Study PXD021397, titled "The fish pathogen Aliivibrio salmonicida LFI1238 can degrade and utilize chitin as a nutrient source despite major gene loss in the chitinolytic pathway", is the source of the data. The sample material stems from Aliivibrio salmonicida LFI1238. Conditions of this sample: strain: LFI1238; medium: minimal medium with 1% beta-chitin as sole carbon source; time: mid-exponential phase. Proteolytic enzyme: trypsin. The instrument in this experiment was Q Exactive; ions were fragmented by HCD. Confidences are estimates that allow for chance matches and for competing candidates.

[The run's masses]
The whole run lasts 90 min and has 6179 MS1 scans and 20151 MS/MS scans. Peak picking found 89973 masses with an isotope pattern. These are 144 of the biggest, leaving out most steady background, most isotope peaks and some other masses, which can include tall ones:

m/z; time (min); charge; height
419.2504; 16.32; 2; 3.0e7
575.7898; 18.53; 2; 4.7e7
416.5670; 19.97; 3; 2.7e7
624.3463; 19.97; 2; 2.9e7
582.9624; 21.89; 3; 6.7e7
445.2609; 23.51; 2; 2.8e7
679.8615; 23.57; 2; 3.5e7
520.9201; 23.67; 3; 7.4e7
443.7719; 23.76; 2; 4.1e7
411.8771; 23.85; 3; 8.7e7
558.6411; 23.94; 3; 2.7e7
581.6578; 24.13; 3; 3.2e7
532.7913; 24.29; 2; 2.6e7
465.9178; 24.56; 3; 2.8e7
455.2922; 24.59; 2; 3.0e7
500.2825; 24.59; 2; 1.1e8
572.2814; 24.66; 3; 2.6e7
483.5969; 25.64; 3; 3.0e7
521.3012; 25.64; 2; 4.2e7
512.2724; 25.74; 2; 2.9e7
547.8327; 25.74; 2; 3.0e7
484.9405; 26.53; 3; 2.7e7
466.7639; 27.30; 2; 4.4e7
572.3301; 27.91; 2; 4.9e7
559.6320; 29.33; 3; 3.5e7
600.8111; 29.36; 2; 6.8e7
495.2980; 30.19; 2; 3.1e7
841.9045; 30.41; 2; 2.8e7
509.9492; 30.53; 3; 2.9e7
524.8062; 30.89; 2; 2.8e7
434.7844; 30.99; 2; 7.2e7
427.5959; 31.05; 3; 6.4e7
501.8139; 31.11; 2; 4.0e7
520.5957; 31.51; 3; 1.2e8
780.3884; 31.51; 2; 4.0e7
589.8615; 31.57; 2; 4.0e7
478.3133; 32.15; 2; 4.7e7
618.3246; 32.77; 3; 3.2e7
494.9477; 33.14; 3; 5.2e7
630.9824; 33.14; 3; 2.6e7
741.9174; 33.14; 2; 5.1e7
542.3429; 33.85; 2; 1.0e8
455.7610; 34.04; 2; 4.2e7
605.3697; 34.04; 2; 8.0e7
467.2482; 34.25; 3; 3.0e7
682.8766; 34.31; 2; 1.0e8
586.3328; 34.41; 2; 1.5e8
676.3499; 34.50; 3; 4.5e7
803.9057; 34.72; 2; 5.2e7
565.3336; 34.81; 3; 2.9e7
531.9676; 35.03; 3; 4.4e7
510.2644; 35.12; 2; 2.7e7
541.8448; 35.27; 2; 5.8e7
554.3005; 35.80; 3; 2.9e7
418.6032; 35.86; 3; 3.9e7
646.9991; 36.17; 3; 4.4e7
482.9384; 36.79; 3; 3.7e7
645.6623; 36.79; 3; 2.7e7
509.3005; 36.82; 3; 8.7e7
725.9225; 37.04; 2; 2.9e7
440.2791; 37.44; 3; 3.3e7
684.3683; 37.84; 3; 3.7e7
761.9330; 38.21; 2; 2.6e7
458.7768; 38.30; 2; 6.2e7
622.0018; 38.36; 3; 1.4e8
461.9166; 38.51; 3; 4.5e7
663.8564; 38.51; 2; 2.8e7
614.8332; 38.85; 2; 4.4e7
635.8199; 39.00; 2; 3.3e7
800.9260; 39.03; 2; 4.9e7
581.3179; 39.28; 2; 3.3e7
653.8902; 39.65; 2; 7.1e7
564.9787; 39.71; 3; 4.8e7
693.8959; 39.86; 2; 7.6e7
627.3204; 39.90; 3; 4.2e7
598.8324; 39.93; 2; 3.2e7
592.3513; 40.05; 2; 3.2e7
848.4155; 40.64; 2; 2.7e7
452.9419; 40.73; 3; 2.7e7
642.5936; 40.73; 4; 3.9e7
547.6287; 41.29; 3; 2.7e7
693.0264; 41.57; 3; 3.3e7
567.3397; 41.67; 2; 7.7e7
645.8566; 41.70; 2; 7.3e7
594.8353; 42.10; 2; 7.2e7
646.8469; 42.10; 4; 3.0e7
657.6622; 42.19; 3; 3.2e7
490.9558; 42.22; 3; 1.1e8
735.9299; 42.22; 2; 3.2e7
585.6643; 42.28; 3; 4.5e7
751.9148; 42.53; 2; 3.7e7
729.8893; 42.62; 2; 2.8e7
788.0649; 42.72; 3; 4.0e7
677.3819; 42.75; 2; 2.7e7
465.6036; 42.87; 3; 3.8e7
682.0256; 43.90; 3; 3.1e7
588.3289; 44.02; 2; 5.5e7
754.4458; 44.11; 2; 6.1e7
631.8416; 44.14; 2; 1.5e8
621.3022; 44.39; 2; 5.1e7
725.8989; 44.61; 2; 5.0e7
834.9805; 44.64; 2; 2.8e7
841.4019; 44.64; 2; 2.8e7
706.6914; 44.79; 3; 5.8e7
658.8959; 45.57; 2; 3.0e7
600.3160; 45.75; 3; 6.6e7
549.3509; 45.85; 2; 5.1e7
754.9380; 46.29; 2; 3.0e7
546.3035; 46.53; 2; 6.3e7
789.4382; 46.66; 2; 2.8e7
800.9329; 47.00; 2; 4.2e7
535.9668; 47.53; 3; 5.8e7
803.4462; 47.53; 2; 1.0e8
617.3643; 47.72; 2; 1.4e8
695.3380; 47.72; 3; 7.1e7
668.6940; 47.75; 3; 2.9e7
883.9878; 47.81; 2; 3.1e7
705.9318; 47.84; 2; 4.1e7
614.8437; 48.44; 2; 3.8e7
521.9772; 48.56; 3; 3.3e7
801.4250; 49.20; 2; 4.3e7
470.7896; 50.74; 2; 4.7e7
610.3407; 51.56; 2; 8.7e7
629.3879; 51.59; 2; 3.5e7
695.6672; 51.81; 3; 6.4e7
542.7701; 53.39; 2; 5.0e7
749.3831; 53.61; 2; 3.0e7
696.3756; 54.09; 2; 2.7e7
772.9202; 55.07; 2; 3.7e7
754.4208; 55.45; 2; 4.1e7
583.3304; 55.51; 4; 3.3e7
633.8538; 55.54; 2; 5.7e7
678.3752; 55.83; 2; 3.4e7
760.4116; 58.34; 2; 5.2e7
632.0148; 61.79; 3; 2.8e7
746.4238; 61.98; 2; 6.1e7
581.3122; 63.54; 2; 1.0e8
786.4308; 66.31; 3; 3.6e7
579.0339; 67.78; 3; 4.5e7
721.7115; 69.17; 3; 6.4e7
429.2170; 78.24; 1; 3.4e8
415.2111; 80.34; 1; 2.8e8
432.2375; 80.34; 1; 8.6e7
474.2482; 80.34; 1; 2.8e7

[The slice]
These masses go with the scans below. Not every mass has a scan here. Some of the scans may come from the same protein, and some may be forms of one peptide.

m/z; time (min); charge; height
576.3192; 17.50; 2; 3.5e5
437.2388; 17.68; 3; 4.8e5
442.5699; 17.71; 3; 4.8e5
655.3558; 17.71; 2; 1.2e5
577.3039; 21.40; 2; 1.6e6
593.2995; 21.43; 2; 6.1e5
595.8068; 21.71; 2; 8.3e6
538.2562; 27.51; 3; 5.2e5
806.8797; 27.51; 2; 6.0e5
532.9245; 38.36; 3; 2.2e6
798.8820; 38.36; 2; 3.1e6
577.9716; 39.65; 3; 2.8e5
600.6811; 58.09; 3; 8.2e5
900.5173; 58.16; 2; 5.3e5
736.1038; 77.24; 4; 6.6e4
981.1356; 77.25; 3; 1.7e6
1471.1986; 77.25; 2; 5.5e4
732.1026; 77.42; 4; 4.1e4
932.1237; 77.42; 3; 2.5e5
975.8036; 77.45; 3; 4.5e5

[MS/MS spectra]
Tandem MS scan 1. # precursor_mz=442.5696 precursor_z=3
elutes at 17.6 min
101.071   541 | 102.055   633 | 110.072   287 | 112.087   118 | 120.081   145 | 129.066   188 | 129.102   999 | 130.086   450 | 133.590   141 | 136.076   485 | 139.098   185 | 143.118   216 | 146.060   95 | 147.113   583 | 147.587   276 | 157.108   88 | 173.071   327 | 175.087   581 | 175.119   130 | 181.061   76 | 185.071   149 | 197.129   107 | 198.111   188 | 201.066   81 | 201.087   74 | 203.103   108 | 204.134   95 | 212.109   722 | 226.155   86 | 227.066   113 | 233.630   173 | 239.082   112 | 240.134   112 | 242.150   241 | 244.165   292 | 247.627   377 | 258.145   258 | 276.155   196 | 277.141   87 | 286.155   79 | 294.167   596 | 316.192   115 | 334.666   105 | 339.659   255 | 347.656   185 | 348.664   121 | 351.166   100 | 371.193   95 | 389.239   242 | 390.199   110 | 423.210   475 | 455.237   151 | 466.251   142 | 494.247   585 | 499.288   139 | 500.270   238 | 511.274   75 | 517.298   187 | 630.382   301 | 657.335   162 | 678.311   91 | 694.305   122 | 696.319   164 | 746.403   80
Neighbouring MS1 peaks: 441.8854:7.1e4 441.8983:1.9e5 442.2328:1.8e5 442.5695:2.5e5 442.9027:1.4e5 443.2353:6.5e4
Peaks accounted for: {"147.113": "y(1)", "276.155": "y(2)", "389.239": "y(3)", "517.298": "y(4)", "630.382": "y(5)", "294.167": "b(2)", "147.587": "b(2) 2+", "423.210": "b(3)", "212.109": "b(3) 2+", "494.247": "b(4)", "247.627": "b(4) 2+", "696.319": "b(5)", "348.664": "b(5) 2+", "129.102": "y(1)-H2O", "130.086": "y(1)-NH3", "258.145": "y(2)-H2O", "499.288": "y(4)-H2O", "500.270": "y(4)-NH3", "277.141": "b(2)-NH3", "203.103": "b(3)-H2O 2+", "678.311": "b(5)-H2O", "339.659": "b(5)-H2O 2+", "466.251": "a(4)", "201.087": "int. EA", "242.150": "int. IQ", "371.193": "int. QLE", "101.071": "immonium Q", "102.055": "immonium E", "110.072": "immonium H", "112.087": "immonium R-NH3"}
Proposed sequence: RHEAW[+15.9949]IQLEK, probability 0.90
Source protein: 30S ribosomal protein S1 (rpsA, B6EIY0)

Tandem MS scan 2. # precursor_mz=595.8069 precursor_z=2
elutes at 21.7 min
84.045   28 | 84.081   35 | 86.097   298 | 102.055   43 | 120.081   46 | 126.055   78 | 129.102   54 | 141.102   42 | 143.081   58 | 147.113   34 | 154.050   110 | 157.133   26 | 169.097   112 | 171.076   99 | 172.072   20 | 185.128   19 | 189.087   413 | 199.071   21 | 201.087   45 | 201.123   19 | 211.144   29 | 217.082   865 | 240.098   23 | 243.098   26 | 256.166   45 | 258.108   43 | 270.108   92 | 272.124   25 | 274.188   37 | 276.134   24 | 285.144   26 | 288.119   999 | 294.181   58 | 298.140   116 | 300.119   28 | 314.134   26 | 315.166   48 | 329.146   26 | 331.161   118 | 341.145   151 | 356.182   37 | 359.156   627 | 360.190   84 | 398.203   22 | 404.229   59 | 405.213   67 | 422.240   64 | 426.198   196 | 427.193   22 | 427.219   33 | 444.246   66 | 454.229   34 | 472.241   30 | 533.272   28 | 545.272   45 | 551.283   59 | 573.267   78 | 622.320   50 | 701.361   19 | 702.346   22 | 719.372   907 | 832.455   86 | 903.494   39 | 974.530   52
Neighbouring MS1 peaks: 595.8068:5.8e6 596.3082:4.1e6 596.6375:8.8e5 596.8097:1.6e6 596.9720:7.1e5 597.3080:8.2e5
Peaks accounted for: {"147.113": "y(1)", "294.181": "y(2)", "422.240": "y(3)", "551.283": "y(4)", "622.320": "y(5)", "719.372": "y(6)", "360.190": "y(6) 2+", "832.455": "y(7)", "903.494": "y(8)", "974.530": "y(9)", "217.082": "b(2)", "288.119": "b(3)", "359.156": "b(4)", "472.241": "b(5)", "129.102": "y(1)-H2O", "404.229": "y(3)-H2O", "405.213": "y(3)-NH3", "533.272": "y(4)-H2O", "701.361": "y(6)-H2O", "702.346": "y(6)-NH3", "199.071": "b(2)-H2O", "270.108": "b(3)-H2O", "341.145": "b(4)-H2O", "454.229": "b(5)-H2O", "189.087": "a(2)", "331.161": "a(4)", "444.246": "a(5)", "141.102": "int. PA-CO", "143.081": "int. AA", "157.133": "int. AI-CO", "169.097": "int. PA", "185.128": "int. AI", "201.087": "int. EA", "211.144": "int. IP", "240.098": "int. EQ-H2O", "256.166": "int. AAI", "258.108": "int. EQ", "272.124": "int. EAA", "276.134": "int. QF", "298.140": "int. PAE", "329.146": "int. AEQ", "426.198": "int. PAEQ", "573.267": "int. PAEQF", "84.045": "immonium E-H2O", "84.081": "immonium K-NH3", "86.097": "immonium L/I", "102.055": "immonium E", "120.081": "immonium F"}
Proposed sequence: SEAAIPAEQFK, probability 0.99
Source protein: 30S ribosomal protein S1 (rpsA, B6EIY0)

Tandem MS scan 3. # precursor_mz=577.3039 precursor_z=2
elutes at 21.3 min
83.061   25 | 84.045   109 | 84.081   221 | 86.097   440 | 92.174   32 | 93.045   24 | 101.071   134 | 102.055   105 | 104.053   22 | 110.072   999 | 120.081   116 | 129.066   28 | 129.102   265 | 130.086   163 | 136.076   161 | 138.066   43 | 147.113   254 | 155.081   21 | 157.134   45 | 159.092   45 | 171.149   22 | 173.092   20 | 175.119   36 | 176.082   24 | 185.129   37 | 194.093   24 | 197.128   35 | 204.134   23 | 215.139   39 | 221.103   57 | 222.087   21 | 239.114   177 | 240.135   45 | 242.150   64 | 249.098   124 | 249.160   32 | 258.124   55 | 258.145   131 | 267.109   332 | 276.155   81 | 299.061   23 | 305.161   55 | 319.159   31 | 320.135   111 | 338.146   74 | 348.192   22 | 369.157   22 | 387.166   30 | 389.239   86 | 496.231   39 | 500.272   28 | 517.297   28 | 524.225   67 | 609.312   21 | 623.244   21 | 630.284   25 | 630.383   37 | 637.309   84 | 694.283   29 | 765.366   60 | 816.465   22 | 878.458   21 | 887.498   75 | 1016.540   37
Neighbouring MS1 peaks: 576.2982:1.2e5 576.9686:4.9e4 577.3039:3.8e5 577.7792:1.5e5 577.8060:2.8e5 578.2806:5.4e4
Relative to scan 1, the neutral mass is about 172.09 Da lighter. Recurring here: that scan's y(1), y(2), y(3), y(4) and y(5). Moved by the same mass: scan 1's b(5) to 524.225 (b(4) here).
Peaks accounted for: {"147.113": "y(1)", "276.155": "y(2)", "389.239": "y(3)", "517.297": "y(4)", "630.383": "y(5)", "816.465": "y(6)", "887.498": "y(7)", "1016.540": "y(8)", "267.109": "b(2)", "338.146": "b(3)", "524.225": "b(4)", "637.309": "b(5)", "319.159": "b(5) 2+", "765.366": "b(6)", "878.458": "b(7)", "129.102": "y(1)-H2O", "130.086": "y(1)-NH3", "258.145": "y(2)-H2O", "500.272": "y(4)-NH3", "249.098": "b(2)-H2O", "320.135": "b(3)-H2O", "239.114": "a(2)", "496.231": "a(4)", "609.312": "a(5)", "242.150": "int. IQ", "258.124": "int. AW", "369.157": "int. EAW-H2O", "387.166": "int. EAW", "84.045": "immonium E-H2O", "84.081": "immonium K-NH3", "86.097": "immonium L/I", "101.071": "immonium Q", "102.055": "immonium E", "110.072": "immonium H", "159.092": "immonium W"}
Proposed sequence: HEAWIQLEK, probability 0.99
Source protein: 30S ribosomal protein S1 (rpsA, B6EIY0)

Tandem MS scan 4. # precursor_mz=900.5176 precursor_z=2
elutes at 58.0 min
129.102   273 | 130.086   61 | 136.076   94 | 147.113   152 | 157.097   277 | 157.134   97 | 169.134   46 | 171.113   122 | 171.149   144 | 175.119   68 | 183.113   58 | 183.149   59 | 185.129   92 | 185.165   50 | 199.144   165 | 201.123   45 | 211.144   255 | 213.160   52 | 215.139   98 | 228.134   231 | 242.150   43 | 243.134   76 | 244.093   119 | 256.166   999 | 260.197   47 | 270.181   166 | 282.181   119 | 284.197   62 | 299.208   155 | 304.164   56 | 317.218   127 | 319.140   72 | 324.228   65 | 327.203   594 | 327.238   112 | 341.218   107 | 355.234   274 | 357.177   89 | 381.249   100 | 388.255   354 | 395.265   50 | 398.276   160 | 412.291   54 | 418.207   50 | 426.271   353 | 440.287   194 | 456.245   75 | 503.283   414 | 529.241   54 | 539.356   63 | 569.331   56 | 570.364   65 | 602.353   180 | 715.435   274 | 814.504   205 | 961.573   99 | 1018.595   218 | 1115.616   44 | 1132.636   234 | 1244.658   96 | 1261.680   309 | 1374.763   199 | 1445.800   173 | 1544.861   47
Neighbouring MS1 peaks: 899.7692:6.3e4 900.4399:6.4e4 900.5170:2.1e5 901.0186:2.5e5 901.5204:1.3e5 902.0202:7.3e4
Peaks accounted for: {"147.113": "y(1)", "260.197": "y(2)", "317.218": "y(3)", "388.255": "y(4)", "503.283": "y(5)", "602.353": "y(6)", "715.435": "y(7)", "814.504": "y(8)", "961.573": "y(9)", "1018.595": "y(10)", "1132.636": "y(11)", "1261.680": "y(12)", "1374.763": "y(13)", "1445.800": "y(14)", "1544.861": "y(15)", "157.097": "b(2)", "256.166": "b(3)", "355.234": "b(4)", "426.271": "b(5)", "539.356": "b(6)", "130.086": "y(1)-NH3", "299.208": "y(3)-H2O", "1115.616": "y(11)-NH3", "1244.658": "y(12)-NH3", "129.102": "a(2)", "327.238": "a(4)", "398.276": "a(5)", "157.134": "int. AI-CO", "171.113": "int. VA", "171.149": "int. VV-CO", "185.129": "int. AI", "185.165": "int. VL-CO", "199.144": "int. VV", "213.160": "int. VL", "215.139": "int. IE-CO", "242.150": "int. AGL", "243.134": "int. IE", "244.093": "int. EN", "270.181": "int. VVA", "284.197": "int. VAI", "304.164": "int. GFV", "319.140": "int. NGF", "357.177": "int. IEN", "418.207": "int. NGFV"}
Proposed sequence: GVVVAIENGFVLVDAGLK, probability 0.99
Source protein: 30S ribosomal protein S1 (rpsA, B6EIY0)

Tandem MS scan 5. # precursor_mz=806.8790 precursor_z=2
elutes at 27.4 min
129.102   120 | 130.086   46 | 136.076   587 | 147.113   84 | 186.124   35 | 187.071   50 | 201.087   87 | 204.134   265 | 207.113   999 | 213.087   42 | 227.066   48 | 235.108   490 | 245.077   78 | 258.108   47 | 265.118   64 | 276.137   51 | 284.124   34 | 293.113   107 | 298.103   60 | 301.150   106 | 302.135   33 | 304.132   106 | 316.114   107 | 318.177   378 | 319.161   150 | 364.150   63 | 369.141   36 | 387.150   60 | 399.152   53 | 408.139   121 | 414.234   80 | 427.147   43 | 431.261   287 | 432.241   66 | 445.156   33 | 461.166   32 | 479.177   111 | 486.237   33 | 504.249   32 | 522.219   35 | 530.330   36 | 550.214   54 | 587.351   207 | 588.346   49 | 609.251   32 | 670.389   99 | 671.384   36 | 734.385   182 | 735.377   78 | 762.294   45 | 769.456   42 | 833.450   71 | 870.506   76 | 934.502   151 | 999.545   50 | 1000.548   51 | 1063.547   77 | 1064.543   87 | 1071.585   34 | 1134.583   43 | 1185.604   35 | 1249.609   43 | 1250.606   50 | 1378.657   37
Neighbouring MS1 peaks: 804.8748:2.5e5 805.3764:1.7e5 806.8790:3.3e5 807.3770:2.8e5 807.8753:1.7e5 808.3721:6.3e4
Peaks accounted for: {"147.113": "y(1)", "204.134": "y(2)", "318.177": "y(3)", "431.261": "y(4)", "530.330": "y(5)", "587.351": "y(6)", "734.385": "y(7)", "833.450": "y(8)", "934.502": "y(9)", "1063.547": "y(10)", "1134.583": "y(11)", "1249.609": "y(12)", "1378.657": "y(13)", "235.108": "b(2)", "364.150": "b(3)", "479.177": "b(4)", "550.214": "b(5)", "129.102": "y(1)-H2O", "130.086": "y(1)-NH3", "186.124": "y(2)-H2O", "301.150": "y(3)-NH3", "414.234": "y(4)-NH3", "670.389": "y(7)-CH4SO", "769.456": "y(8)-CH4SO", "870.506": "y(9)-CH4SO", "999.545": "y(10)-CH4SO", "1185.604": "y(12)-CH4SO", "461.166": "b(4)-H2O", "762.294": "b(7)-H2O", "207.113": "a(2)", "522.219": "a(5)", "187.071": "int. DA", "201.087": "int. AE", "227.066": "int. ED-H2O", "245.077": "int. ED", "265.118": "int. YE-CO", "284.124": "int. AET-H2O", "293.113": "int. YE", "298.103": "int. EDA-H2O", "302.135": "int. AET", "304.132": "int. VM[+15.9949]G", "316.114": "int. EDA", "408.139": "int. YED", "445.156": "int. EDAE", "136.076": "immonium Y", "1000.548": "y(10)-CH4SO isotope", "1064.543": "y(10) isotope", "1250.606": "y(12) isotope"}
Proposed sequence: AYEDAETVM[+15.9949]GVINGK, probability 0.99
Source protein: 30S ribosomal protein S1 (rpsA, B6EIY0)

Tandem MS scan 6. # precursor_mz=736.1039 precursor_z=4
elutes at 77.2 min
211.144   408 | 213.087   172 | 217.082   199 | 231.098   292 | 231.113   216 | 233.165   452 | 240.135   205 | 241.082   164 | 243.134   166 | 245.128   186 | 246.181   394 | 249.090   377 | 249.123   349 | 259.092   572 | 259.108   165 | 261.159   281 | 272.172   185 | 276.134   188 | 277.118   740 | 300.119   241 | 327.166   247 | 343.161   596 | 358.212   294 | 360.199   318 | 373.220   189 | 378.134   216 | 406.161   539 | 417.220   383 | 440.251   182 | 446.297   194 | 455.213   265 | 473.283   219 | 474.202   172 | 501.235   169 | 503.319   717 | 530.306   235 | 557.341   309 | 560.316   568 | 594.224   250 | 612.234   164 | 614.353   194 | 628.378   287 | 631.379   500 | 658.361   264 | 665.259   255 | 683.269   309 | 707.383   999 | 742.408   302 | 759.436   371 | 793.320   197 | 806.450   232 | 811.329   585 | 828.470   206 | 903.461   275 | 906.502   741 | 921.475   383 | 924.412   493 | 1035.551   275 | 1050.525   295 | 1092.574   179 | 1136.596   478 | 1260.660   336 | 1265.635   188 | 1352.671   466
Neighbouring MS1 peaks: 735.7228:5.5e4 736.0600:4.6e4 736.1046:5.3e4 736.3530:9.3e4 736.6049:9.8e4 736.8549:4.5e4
Peaks accounted for: {"246.181": "y(2)", "446.297": "y(4)", "503.319": "y(5)", "631.379": "y(6)", "759.436": "y(7)", "906.502": "y(8)", "1035.551": "y(9)", "1136.596": "y(10)", "1265.635": "y(11)", "1352.671": "y(12)", "249.090": "b(2)", "378.134": "b(3)", "612.234": "b(5)", "683.269": "b(6)", "811.329": "b(7)", "924.412": "b(8)", "614.353": "y(6)-NH3", "742.408": "y(7)-NH3", "594.224": "b(5)-H2O", "665.259": "b(6)-H2O", "793.320": "b(7)-H2O", "406.161": "int. FEE"}
Proposed sequence: M[+15.9949]TESFAQLFEEFLSETEFQQGSIVK, probability 0.99
Source protein: 30S ribosomal protein S1 (rpsA, B6EIY0)

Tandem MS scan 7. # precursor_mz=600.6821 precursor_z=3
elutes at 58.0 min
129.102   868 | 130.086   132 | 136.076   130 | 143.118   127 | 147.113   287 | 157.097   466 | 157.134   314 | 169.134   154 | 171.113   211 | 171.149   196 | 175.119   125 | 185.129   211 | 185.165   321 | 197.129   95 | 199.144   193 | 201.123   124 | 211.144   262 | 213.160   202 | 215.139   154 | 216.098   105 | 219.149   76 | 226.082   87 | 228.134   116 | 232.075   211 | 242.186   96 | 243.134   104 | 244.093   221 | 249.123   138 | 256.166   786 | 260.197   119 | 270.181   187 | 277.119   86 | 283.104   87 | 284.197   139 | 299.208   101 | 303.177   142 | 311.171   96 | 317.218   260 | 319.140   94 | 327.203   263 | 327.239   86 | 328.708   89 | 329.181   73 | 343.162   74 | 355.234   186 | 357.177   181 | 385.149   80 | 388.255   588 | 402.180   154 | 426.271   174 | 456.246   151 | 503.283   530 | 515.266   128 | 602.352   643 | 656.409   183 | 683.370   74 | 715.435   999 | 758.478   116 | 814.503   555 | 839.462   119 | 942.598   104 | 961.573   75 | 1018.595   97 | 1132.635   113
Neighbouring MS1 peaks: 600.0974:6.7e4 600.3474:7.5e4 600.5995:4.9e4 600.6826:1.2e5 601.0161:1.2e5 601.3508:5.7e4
The same neutral mass as scan 4, at another charge and at about the same time. The peaks in common include scan 4's y(4), y(5), y(6), y(7), y(8), y(9), y(10) and y(11).
Peaks accounted for: {"147.113": "y(1)", "260.197": "y(2)", "317.218": "y(3)", "388.255": "y(4)", "503.283": "y(5)", "602.352": "y(6)", "715.435": "y(7)", "814.503": "y(8)", "961.573": "y(9)", "1018.595": "y(10)", "1132.635": "y(11)", "157.097": "b(2)", "256.166": "b(3)", "355.234": "b(4)", "426.271": "b(5)", "839.462": "b(9)", "130.086": "y(1)-NH3", "242.186": "y(2)-H2O", "299.208": "y(3)-H2O", "129.102": "a(2)", "327.239": "a(4)", "143.118": "int. VA-CO", "157.134": "int. AI-CO", "171.113": "int. VA", "171.149": "int. VV-CO", "185.129": "int. AI", "185.165": "int. VL-CO", "199.144": "int. VV", "213.160": "int. VL", "215.139": "int. IE-CO", "216.098": "int. EN-CO", "226.082": "int. EN-H2O", "243.134": "int. IE", "244.093": "int. EN", "270.181": "int. VVA", "284.197": "int. VAI", "319.140": "int. NGF", "343.162": "int. VDAG", "357.177": "int. IEN"}
Proposed sequence: GVVVAIENGFVLVDAGLK, probability 0.99
Source protein: 30S ribosomal protein S1 (rpsA, B6EIY0)
Another precursor seems to contribute: AC[+57.0215]IGIITNPVNTTVAIAAEVLKK (4+), giving b(2) 232.075, b(4) 402.180, b(5) 515.266, y(7) 758.478, y(9) 942.598

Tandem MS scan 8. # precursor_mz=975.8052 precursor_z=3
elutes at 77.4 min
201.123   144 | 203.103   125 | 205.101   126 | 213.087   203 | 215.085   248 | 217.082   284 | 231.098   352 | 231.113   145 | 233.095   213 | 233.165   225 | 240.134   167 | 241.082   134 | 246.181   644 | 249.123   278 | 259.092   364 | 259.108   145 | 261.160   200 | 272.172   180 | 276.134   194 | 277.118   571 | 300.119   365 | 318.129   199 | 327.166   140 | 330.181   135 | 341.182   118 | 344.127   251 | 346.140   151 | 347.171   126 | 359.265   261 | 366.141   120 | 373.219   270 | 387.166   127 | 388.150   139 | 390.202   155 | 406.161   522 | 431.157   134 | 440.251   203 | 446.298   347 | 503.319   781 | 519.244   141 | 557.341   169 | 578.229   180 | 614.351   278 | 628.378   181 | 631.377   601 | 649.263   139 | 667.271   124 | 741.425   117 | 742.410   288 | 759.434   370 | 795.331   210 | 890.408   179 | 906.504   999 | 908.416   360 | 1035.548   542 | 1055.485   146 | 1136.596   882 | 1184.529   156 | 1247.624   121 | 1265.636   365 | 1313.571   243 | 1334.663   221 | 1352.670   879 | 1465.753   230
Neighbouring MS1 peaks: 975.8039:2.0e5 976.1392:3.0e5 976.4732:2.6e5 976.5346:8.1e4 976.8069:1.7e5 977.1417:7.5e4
Relative to scan 6, this peptide measures about 15.99 Da lighter. Shared peaks include that scan's y(5), y(6), y(7), y(8), y(9), y(10), y(11) and y(12). Moved by the same mass: that scan's b(2) to 233.095, b(6) to 667.271, b(7) to 795.331, b(8) to 908.416.
Peaks accounted for: {"246.181": "y(2)", "359.265": "y(3)", "446.298": "y(4)", "503.319": "y(5)", "631.377": "y(6)", "759.434": "y(7)", "906.504": "y(8)", "1035.548": "y(9)", "1136.596": "y(10)", "1265.636": "y(11)", "1352.670": "y(12)", "1465.753": "y(13)", "233.095": "b(2)", "667.271": "b(6)", "795.331": "b(7)", "908.416": "b(8)", "1055.485": "b(9)", "1184.529": "b(10)", "1313.571": "b(11)", "614.351": "y(6)-NH3", "741.425": "y(7)-H2O", "742.410": "y(7)-NH3", "1247.624": "y(11)-H2O", "1334.663": "y(12)-H2O", "215.085": "b(2)-H2O", "344.127": "b(3)-H2O", "431.157": "b(4)-H2O", "578.229": "b(5)-H2O", "649.263": "b(6)-H2O", "890.408": "b(8)-H2O", "205.101": "a(2)", "201.123": "int. LS", "203.103": "int. TE-CO", "213.087": "int. TE-H2O", "217.082": "int. ES", "231.098": "int. TE", "233.165": "int. LF-CO", "241.082": "int. EE-H2O", "249.123": "int. FE-CO", "259.092": "int. EE", "259.108": "int. FE-H2O", "261.160": "int. LF", "276.134": "int. FQ", "277.118": "int. FE", "300.119": "int. TES-H2O", "318.129": "int. TES", "347.171": "int. FAQ", "388.150": "int. FEE-H2O", "390.202": "int. LFE", "406.161": "int. FEE", "519.244": "int. LFEE"}
Proposed sequence: MTESFAQLFEEFLSETEFQQGSIVK, probability 0.99
Source protein: 30S ribosomal protein S1 (rpsA, B6EIY0)

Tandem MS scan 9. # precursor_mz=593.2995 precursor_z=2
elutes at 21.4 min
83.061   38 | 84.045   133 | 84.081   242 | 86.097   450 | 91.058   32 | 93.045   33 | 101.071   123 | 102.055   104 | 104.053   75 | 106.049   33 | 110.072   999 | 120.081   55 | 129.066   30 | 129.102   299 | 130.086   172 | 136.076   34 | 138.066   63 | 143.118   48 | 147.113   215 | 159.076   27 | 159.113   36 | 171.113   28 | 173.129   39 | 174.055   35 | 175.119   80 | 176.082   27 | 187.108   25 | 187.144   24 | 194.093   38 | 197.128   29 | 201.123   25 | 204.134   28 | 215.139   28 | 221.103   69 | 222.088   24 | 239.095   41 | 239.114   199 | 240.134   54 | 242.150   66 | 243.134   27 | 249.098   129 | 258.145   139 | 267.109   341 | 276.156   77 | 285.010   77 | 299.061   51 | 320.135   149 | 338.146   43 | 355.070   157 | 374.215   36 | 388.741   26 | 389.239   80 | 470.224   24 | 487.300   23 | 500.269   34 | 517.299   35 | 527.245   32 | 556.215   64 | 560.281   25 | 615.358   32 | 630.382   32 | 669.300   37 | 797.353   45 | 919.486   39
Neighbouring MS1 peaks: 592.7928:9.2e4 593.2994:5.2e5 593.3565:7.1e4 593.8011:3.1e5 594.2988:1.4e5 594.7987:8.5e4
Relative to scan 3, this peptide measures about 31.99 Da heavier. Shared peaks include that scan's b(2), b(3), y(1), y(2), y(3), y(4) and y(5). Moved by the same mass: that scan's b(4) to 556.215, b(5) to 669.300, b(6) to 797.353, y(7) to 919.486.
Peaks accounted for: {"147.113": "y(1)", "276.156": "y(2)", "389.239": "y(3)", "517.299": "y(4)", "630.382": "y(5)", "919.486": "y(7)", "267.109": "b(2)", "338.146": "b(3)", "556.215": "b(4)", "669.300": "b(5)", "797.353": "b(6)", "129.102": "y(1)-H2O", "130.086": "y(1)-NH3", "258.145": "y(2)-H2O", "500.269": "y(4)-NH3", "249.098": "b(2)-H2O", "320.135": "b(3)-H2O", "239.114": "a(2)", "215.139": "int. LE-CO", "242.150": "int. IQ", "243.134": "int. LE", "84.045": "immonium E-H2O", "84.081": "immonium K-NH3", "86.097": "immonium L/I", "101.071": "immonium Q", "102.055": "immonium E", "110.072": "immonium H"}
Proposed sequence: HEAW[+31.9898]IQLEK, probability 0.90
Source protein: 30S ribosomal protein S1 (rpsA, B6EIY0)

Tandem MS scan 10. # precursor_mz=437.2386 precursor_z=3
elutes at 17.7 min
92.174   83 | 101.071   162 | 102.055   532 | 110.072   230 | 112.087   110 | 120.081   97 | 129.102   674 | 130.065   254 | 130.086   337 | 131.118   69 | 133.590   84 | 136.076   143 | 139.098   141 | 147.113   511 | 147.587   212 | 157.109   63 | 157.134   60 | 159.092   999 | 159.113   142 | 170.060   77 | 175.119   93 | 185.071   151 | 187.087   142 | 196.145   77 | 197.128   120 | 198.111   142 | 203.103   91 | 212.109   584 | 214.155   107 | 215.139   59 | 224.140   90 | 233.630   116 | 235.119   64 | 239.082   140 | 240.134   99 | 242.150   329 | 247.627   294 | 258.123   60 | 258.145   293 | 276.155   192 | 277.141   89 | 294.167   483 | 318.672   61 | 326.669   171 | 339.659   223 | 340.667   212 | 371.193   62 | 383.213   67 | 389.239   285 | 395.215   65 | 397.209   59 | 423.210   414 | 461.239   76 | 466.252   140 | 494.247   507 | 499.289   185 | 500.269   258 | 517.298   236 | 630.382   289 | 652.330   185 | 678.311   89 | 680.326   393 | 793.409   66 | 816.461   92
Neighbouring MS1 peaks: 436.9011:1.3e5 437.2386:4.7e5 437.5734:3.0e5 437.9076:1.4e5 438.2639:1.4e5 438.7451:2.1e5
Relative to scan 1, the neutral mass is about 15.99 Da lighter. Shared peaks include scan 1's b(3) 2+, b(4), b(4) 2+, y(1), y(2), y(3), y(4) and y(5). Shifted by that mass, divided by the ion's charge: scan 1's b(5) to 680.326, b(5) 2+ to 340.667.
Peaks accounted for: {"147.113": "y(1)", "276.155": "y(2)", "389.239": "y(3)", "517.298": "y(4)", "630.382": "y(5)", "816.461": "y(6)", "294.167": "b(2)", "147.587": "b(2) 2+", "423.210": "b(3)", "212.109": "b(3) 2+", "494.247": "b(4)", "247.627": "b(4) 2+", "680.326": "b(5)", "340.667": "b(5) 2+", "793.409": "b(6)", "397.209": "b(6) 2+", "461.239": "b(7) 2+", "129.102": "y(1)-H2O", "130.086": "y(1)-NH3", "258.145": "y(2)-H2O", "499.289": "y(4)-H2O", "500.269": "y(4)-NH3", "277.141": "b(2)-NH3", "203.103": "b(3)-H2O 2+", "395.215": "a(3)", "466.252": "a(4)", "652.330": "a(5)", "214.155": "int. IQ-CO", "242.150": "int. IQ", "258.123": "int. AW", "371.193": "int. QLE", "101.071": "immonium Q", "102.055": "immonium E", "110.072": "immonium H", "112.087": "immonium R-NH3", "159.092": "immonium W"}
Proposed sequence: RHEAWIQLEK, probability 0.99
Source protein: 30S ribosomal protein S1 (rpsA, B6EIY0)

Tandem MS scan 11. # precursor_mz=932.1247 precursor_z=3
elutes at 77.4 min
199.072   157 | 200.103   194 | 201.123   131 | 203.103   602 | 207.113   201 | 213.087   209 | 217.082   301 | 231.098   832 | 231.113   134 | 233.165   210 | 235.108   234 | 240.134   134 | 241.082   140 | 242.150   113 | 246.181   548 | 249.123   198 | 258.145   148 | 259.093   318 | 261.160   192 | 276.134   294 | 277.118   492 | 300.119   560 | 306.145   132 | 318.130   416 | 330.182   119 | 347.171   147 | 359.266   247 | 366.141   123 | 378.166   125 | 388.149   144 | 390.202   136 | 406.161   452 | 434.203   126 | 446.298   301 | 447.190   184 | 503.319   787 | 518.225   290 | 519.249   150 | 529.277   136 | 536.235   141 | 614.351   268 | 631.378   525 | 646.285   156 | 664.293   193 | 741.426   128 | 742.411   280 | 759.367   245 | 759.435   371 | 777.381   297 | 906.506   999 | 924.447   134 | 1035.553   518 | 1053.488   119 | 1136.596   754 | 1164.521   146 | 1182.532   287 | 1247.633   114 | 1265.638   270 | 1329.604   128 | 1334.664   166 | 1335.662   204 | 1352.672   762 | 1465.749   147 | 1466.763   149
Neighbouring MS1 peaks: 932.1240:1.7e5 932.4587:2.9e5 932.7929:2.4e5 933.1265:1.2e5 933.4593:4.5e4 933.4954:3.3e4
Relative to scan 8, this peptide measures about 131.04 Da lighter. Shared peaks include that scan's y(6), y(7), y(8), y(9), y(10), y(11), y(12) and y(13). Moved by the same mass: that scan's b(6) to 536.235 (b(5) here), b(7) to 664.293 (b(6) here), b(8) to 777.381 (b(7) here), b(9) to 924.447 (b(8) here), b(10) to 1053.488 (b(9) here).
Peaks accounted for: {"246.181": "y(2)", "359.266": "y(3)", "446.298": "y(4)", "503.319": "y(5)", "631.378": "y(6)", "759.435": "y(7)", "906.506": "y(8)", "1035.553": "y(9)", "1136.596": "y(10)", "1265.638": "y(11)", "1352.672": "y(12)", "1465.749": "y(13)", "231.098": "b(2)", "318.130": "b(3)", "536.235": "b(5)", "664.293": "b(6)", "777.381": "b(7)", "924.447": "b(8)", "1053.488": "b(9)", "1182.532": "b(10)", "1329.604": "b(11)", "614.351": "y(6)-NH3", "741.426": "y(7)-H2O", "742.411": "y(7)-NH3", "1247.633": "y(11)-H2O", "1334.664": "y(12)-H2O", "213.087": "b(2)-H2O", "300.119": "b(3)-H2O", "447.190": "b(4)-H2O", "518.225": "b(5)-H2O", "646.285": "b(6)-H2O", "759.367": "b(7)-H2O", "1164.521": "b(10)-H2O", "203.103": "a(2)", "199.072": "int. ES-H2O", "200.103": "int. AQ", "201.123": "int. LS", "207.113": "int. SF-CO", "217.082": "int. ES", "233.165": "int. LF-CO", "235.108": "int. SF", "240.134": "int. GSI-H2O", "241.082": "int. EE-H2O", "242.150": "int. QL", "249.123": "int. FE-CO", "258.145": "int. GSI", "259.093": "int. EE", "261.160": "int. LF", "276.134": "int. FQ", "277.118": "int. FE", "306.145": "int. SFA", "347.171": "int. FAQ", "378.166": "int. TEF", "388.149": "int. FEE-H2O", "390.202": "int. LFE", "406.161": "int. FEE", "434.203": "int. SFAQ", "519.249": "int. LFEE", "1335.662": "y(12)-H2O isotope", "1466.763": "y(13) isotope"}
Proposed sequence: TESFAQLFEEFLSETEFQQGSIVK, probability 0.99
Source protein: 30S ribosomal protein S1 (rpsA, B6EIY0)

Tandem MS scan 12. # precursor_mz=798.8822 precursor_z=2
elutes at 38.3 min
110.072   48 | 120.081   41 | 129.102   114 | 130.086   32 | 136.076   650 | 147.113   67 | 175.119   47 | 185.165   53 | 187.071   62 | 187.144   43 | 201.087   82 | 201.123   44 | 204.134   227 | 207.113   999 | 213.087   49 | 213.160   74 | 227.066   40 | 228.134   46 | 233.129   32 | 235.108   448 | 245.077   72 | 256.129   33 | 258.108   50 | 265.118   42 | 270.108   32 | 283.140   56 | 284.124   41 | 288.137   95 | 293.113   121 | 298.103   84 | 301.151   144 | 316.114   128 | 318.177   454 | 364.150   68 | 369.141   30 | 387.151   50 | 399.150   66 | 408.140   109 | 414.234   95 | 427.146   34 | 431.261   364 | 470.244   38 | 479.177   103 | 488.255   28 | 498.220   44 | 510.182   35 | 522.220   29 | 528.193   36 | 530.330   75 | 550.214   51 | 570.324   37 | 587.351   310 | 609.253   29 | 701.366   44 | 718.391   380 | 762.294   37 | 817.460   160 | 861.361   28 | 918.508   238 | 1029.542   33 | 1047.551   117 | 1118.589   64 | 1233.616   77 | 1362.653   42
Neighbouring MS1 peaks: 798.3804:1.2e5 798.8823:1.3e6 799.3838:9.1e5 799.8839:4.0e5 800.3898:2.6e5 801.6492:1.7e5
Relative to scan 5, the neutral mass is about 15.99 Da lighter. Shared peaks include that scan's b(4), b(5), y(1), y(2), y(3), y(4), y(5) and y(6). Moved by the same mass: scan 5's y(7) to 718.391, y(8) to 817.460, y(9) to 918.508, y(10) to 1047.551, y(11) to 1118.589.
Peaks accounted for: {"147.113": "y(1)", "204.134": "y(2)", "318.177": "y(3)", "431.261": "y(4)", "530.330": "y(5)", "587.351": "y(6)", "718.391": "y(7)", "817.460": "y(8)", "918.508": "y(9)", "1047.551": "y(10)", "1118.589": "y(11)", "1233.616": "y(12)", "1362.653": "y(13)", "235.108": "b(2)", "364.150": "b(3)", "479.177": "b(4)", "550.214": "b(5)", "129.102": "y(1)-H2O", "130.086": "y(1)-NH3", "301.151": "y(3)-NH3", "414.234": "y(4)-NH3", "570.324": "y(6)-NH3", "701.366": "y(7)-NH3", "1029.542": "y(10)-H2O", "762.294": "b(7)-H2O", "861.361": "b(8)-H2O", "207.113": "a(2)", "522.220": "a(5)", "185.165": "int. VI-CO", "187.071": "int. DA", "201.087": "int. AE", "201.123": "int. TV", "213.160": "int. VI", "227.066": "int. ED-H2O", "228.134": "int. IN", "245.077": "int. ED", "265.118": "int. YE-CO", "288.137": "int. VMG", "293.113": "int. YE", "298.103": "int. EDA-H2O", "316.114": "int. EDA", "408.140": "int. YED", "136.076": "immonium Y"}
Proposed sequence: AYEDAETVMGVINGK, probability 0.99
Source protein: 30S ribosomal protein S1 (rpsA, B6EIY0)

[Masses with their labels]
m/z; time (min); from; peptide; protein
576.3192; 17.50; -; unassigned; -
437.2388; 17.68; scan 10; RHEAWIQLEK; rpsA
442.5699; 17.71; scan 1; RHEAW[+15.9949]IQLEK; rpsA
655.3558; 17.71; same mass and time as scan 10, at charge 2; RHEAWIQLEK; rpsA
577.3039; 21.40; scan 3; HEAWIQLEK; rpsA
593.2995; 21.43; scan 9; HEAW[+31.9898]IQLEK; rpsA
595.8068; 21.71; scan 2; SEAAIPAEQFK; rpsA
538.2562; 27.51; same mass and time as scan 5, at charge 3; AYEDAETVM[+15.9949]GVINGK; rpsA
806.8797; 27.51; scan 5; AYEDAETVM[+15.9949]GVINGK; rpsA
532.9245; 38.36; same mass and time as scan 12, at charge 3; AYEDAETVMGVINGK; rpsA
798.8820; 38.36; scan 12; AYEDAETVMGVINGK; rpsA
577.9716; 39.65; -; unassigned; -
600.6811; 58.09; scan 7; GVVVAIENGFVLVDAGLK; rpsA
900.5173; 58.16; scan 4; GVVVAIENGFVLVDAGLK; rpsA
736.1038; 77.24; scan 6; M[+15.9949]TESFAQLFEEFLSETEFQQGSIVK; rpsA
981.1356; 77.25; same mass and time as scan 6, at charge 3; M[+15.9949]TESFAQLFEEFLSETEFQQGSIVK; rpsA
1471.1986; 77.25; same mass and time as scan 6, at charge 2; M[+15.9949]TESFAQLFEEFLSETEFQQGSIVK; rpsA
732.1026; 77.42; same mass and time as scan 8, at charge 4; MTESFAQLFEEFLSETEFQQGSIVK; rpsA
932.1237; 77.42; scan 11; TESFAQLFEEFLSETEFQQGSIVK; rpsA
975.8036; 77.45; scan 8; MTESFAQLFEEFLSETEFQQGSIVK; rpsA

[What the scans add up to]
- Scans 1, 2, 3, 4, 5, 6, 7, 8, 9, 10, 11 and 12: 7 peptides of 30S ribosomal protein S1 (rpsA, B6EIY0). These scans cover residues 1-54 and 91-115 of its 557 residues.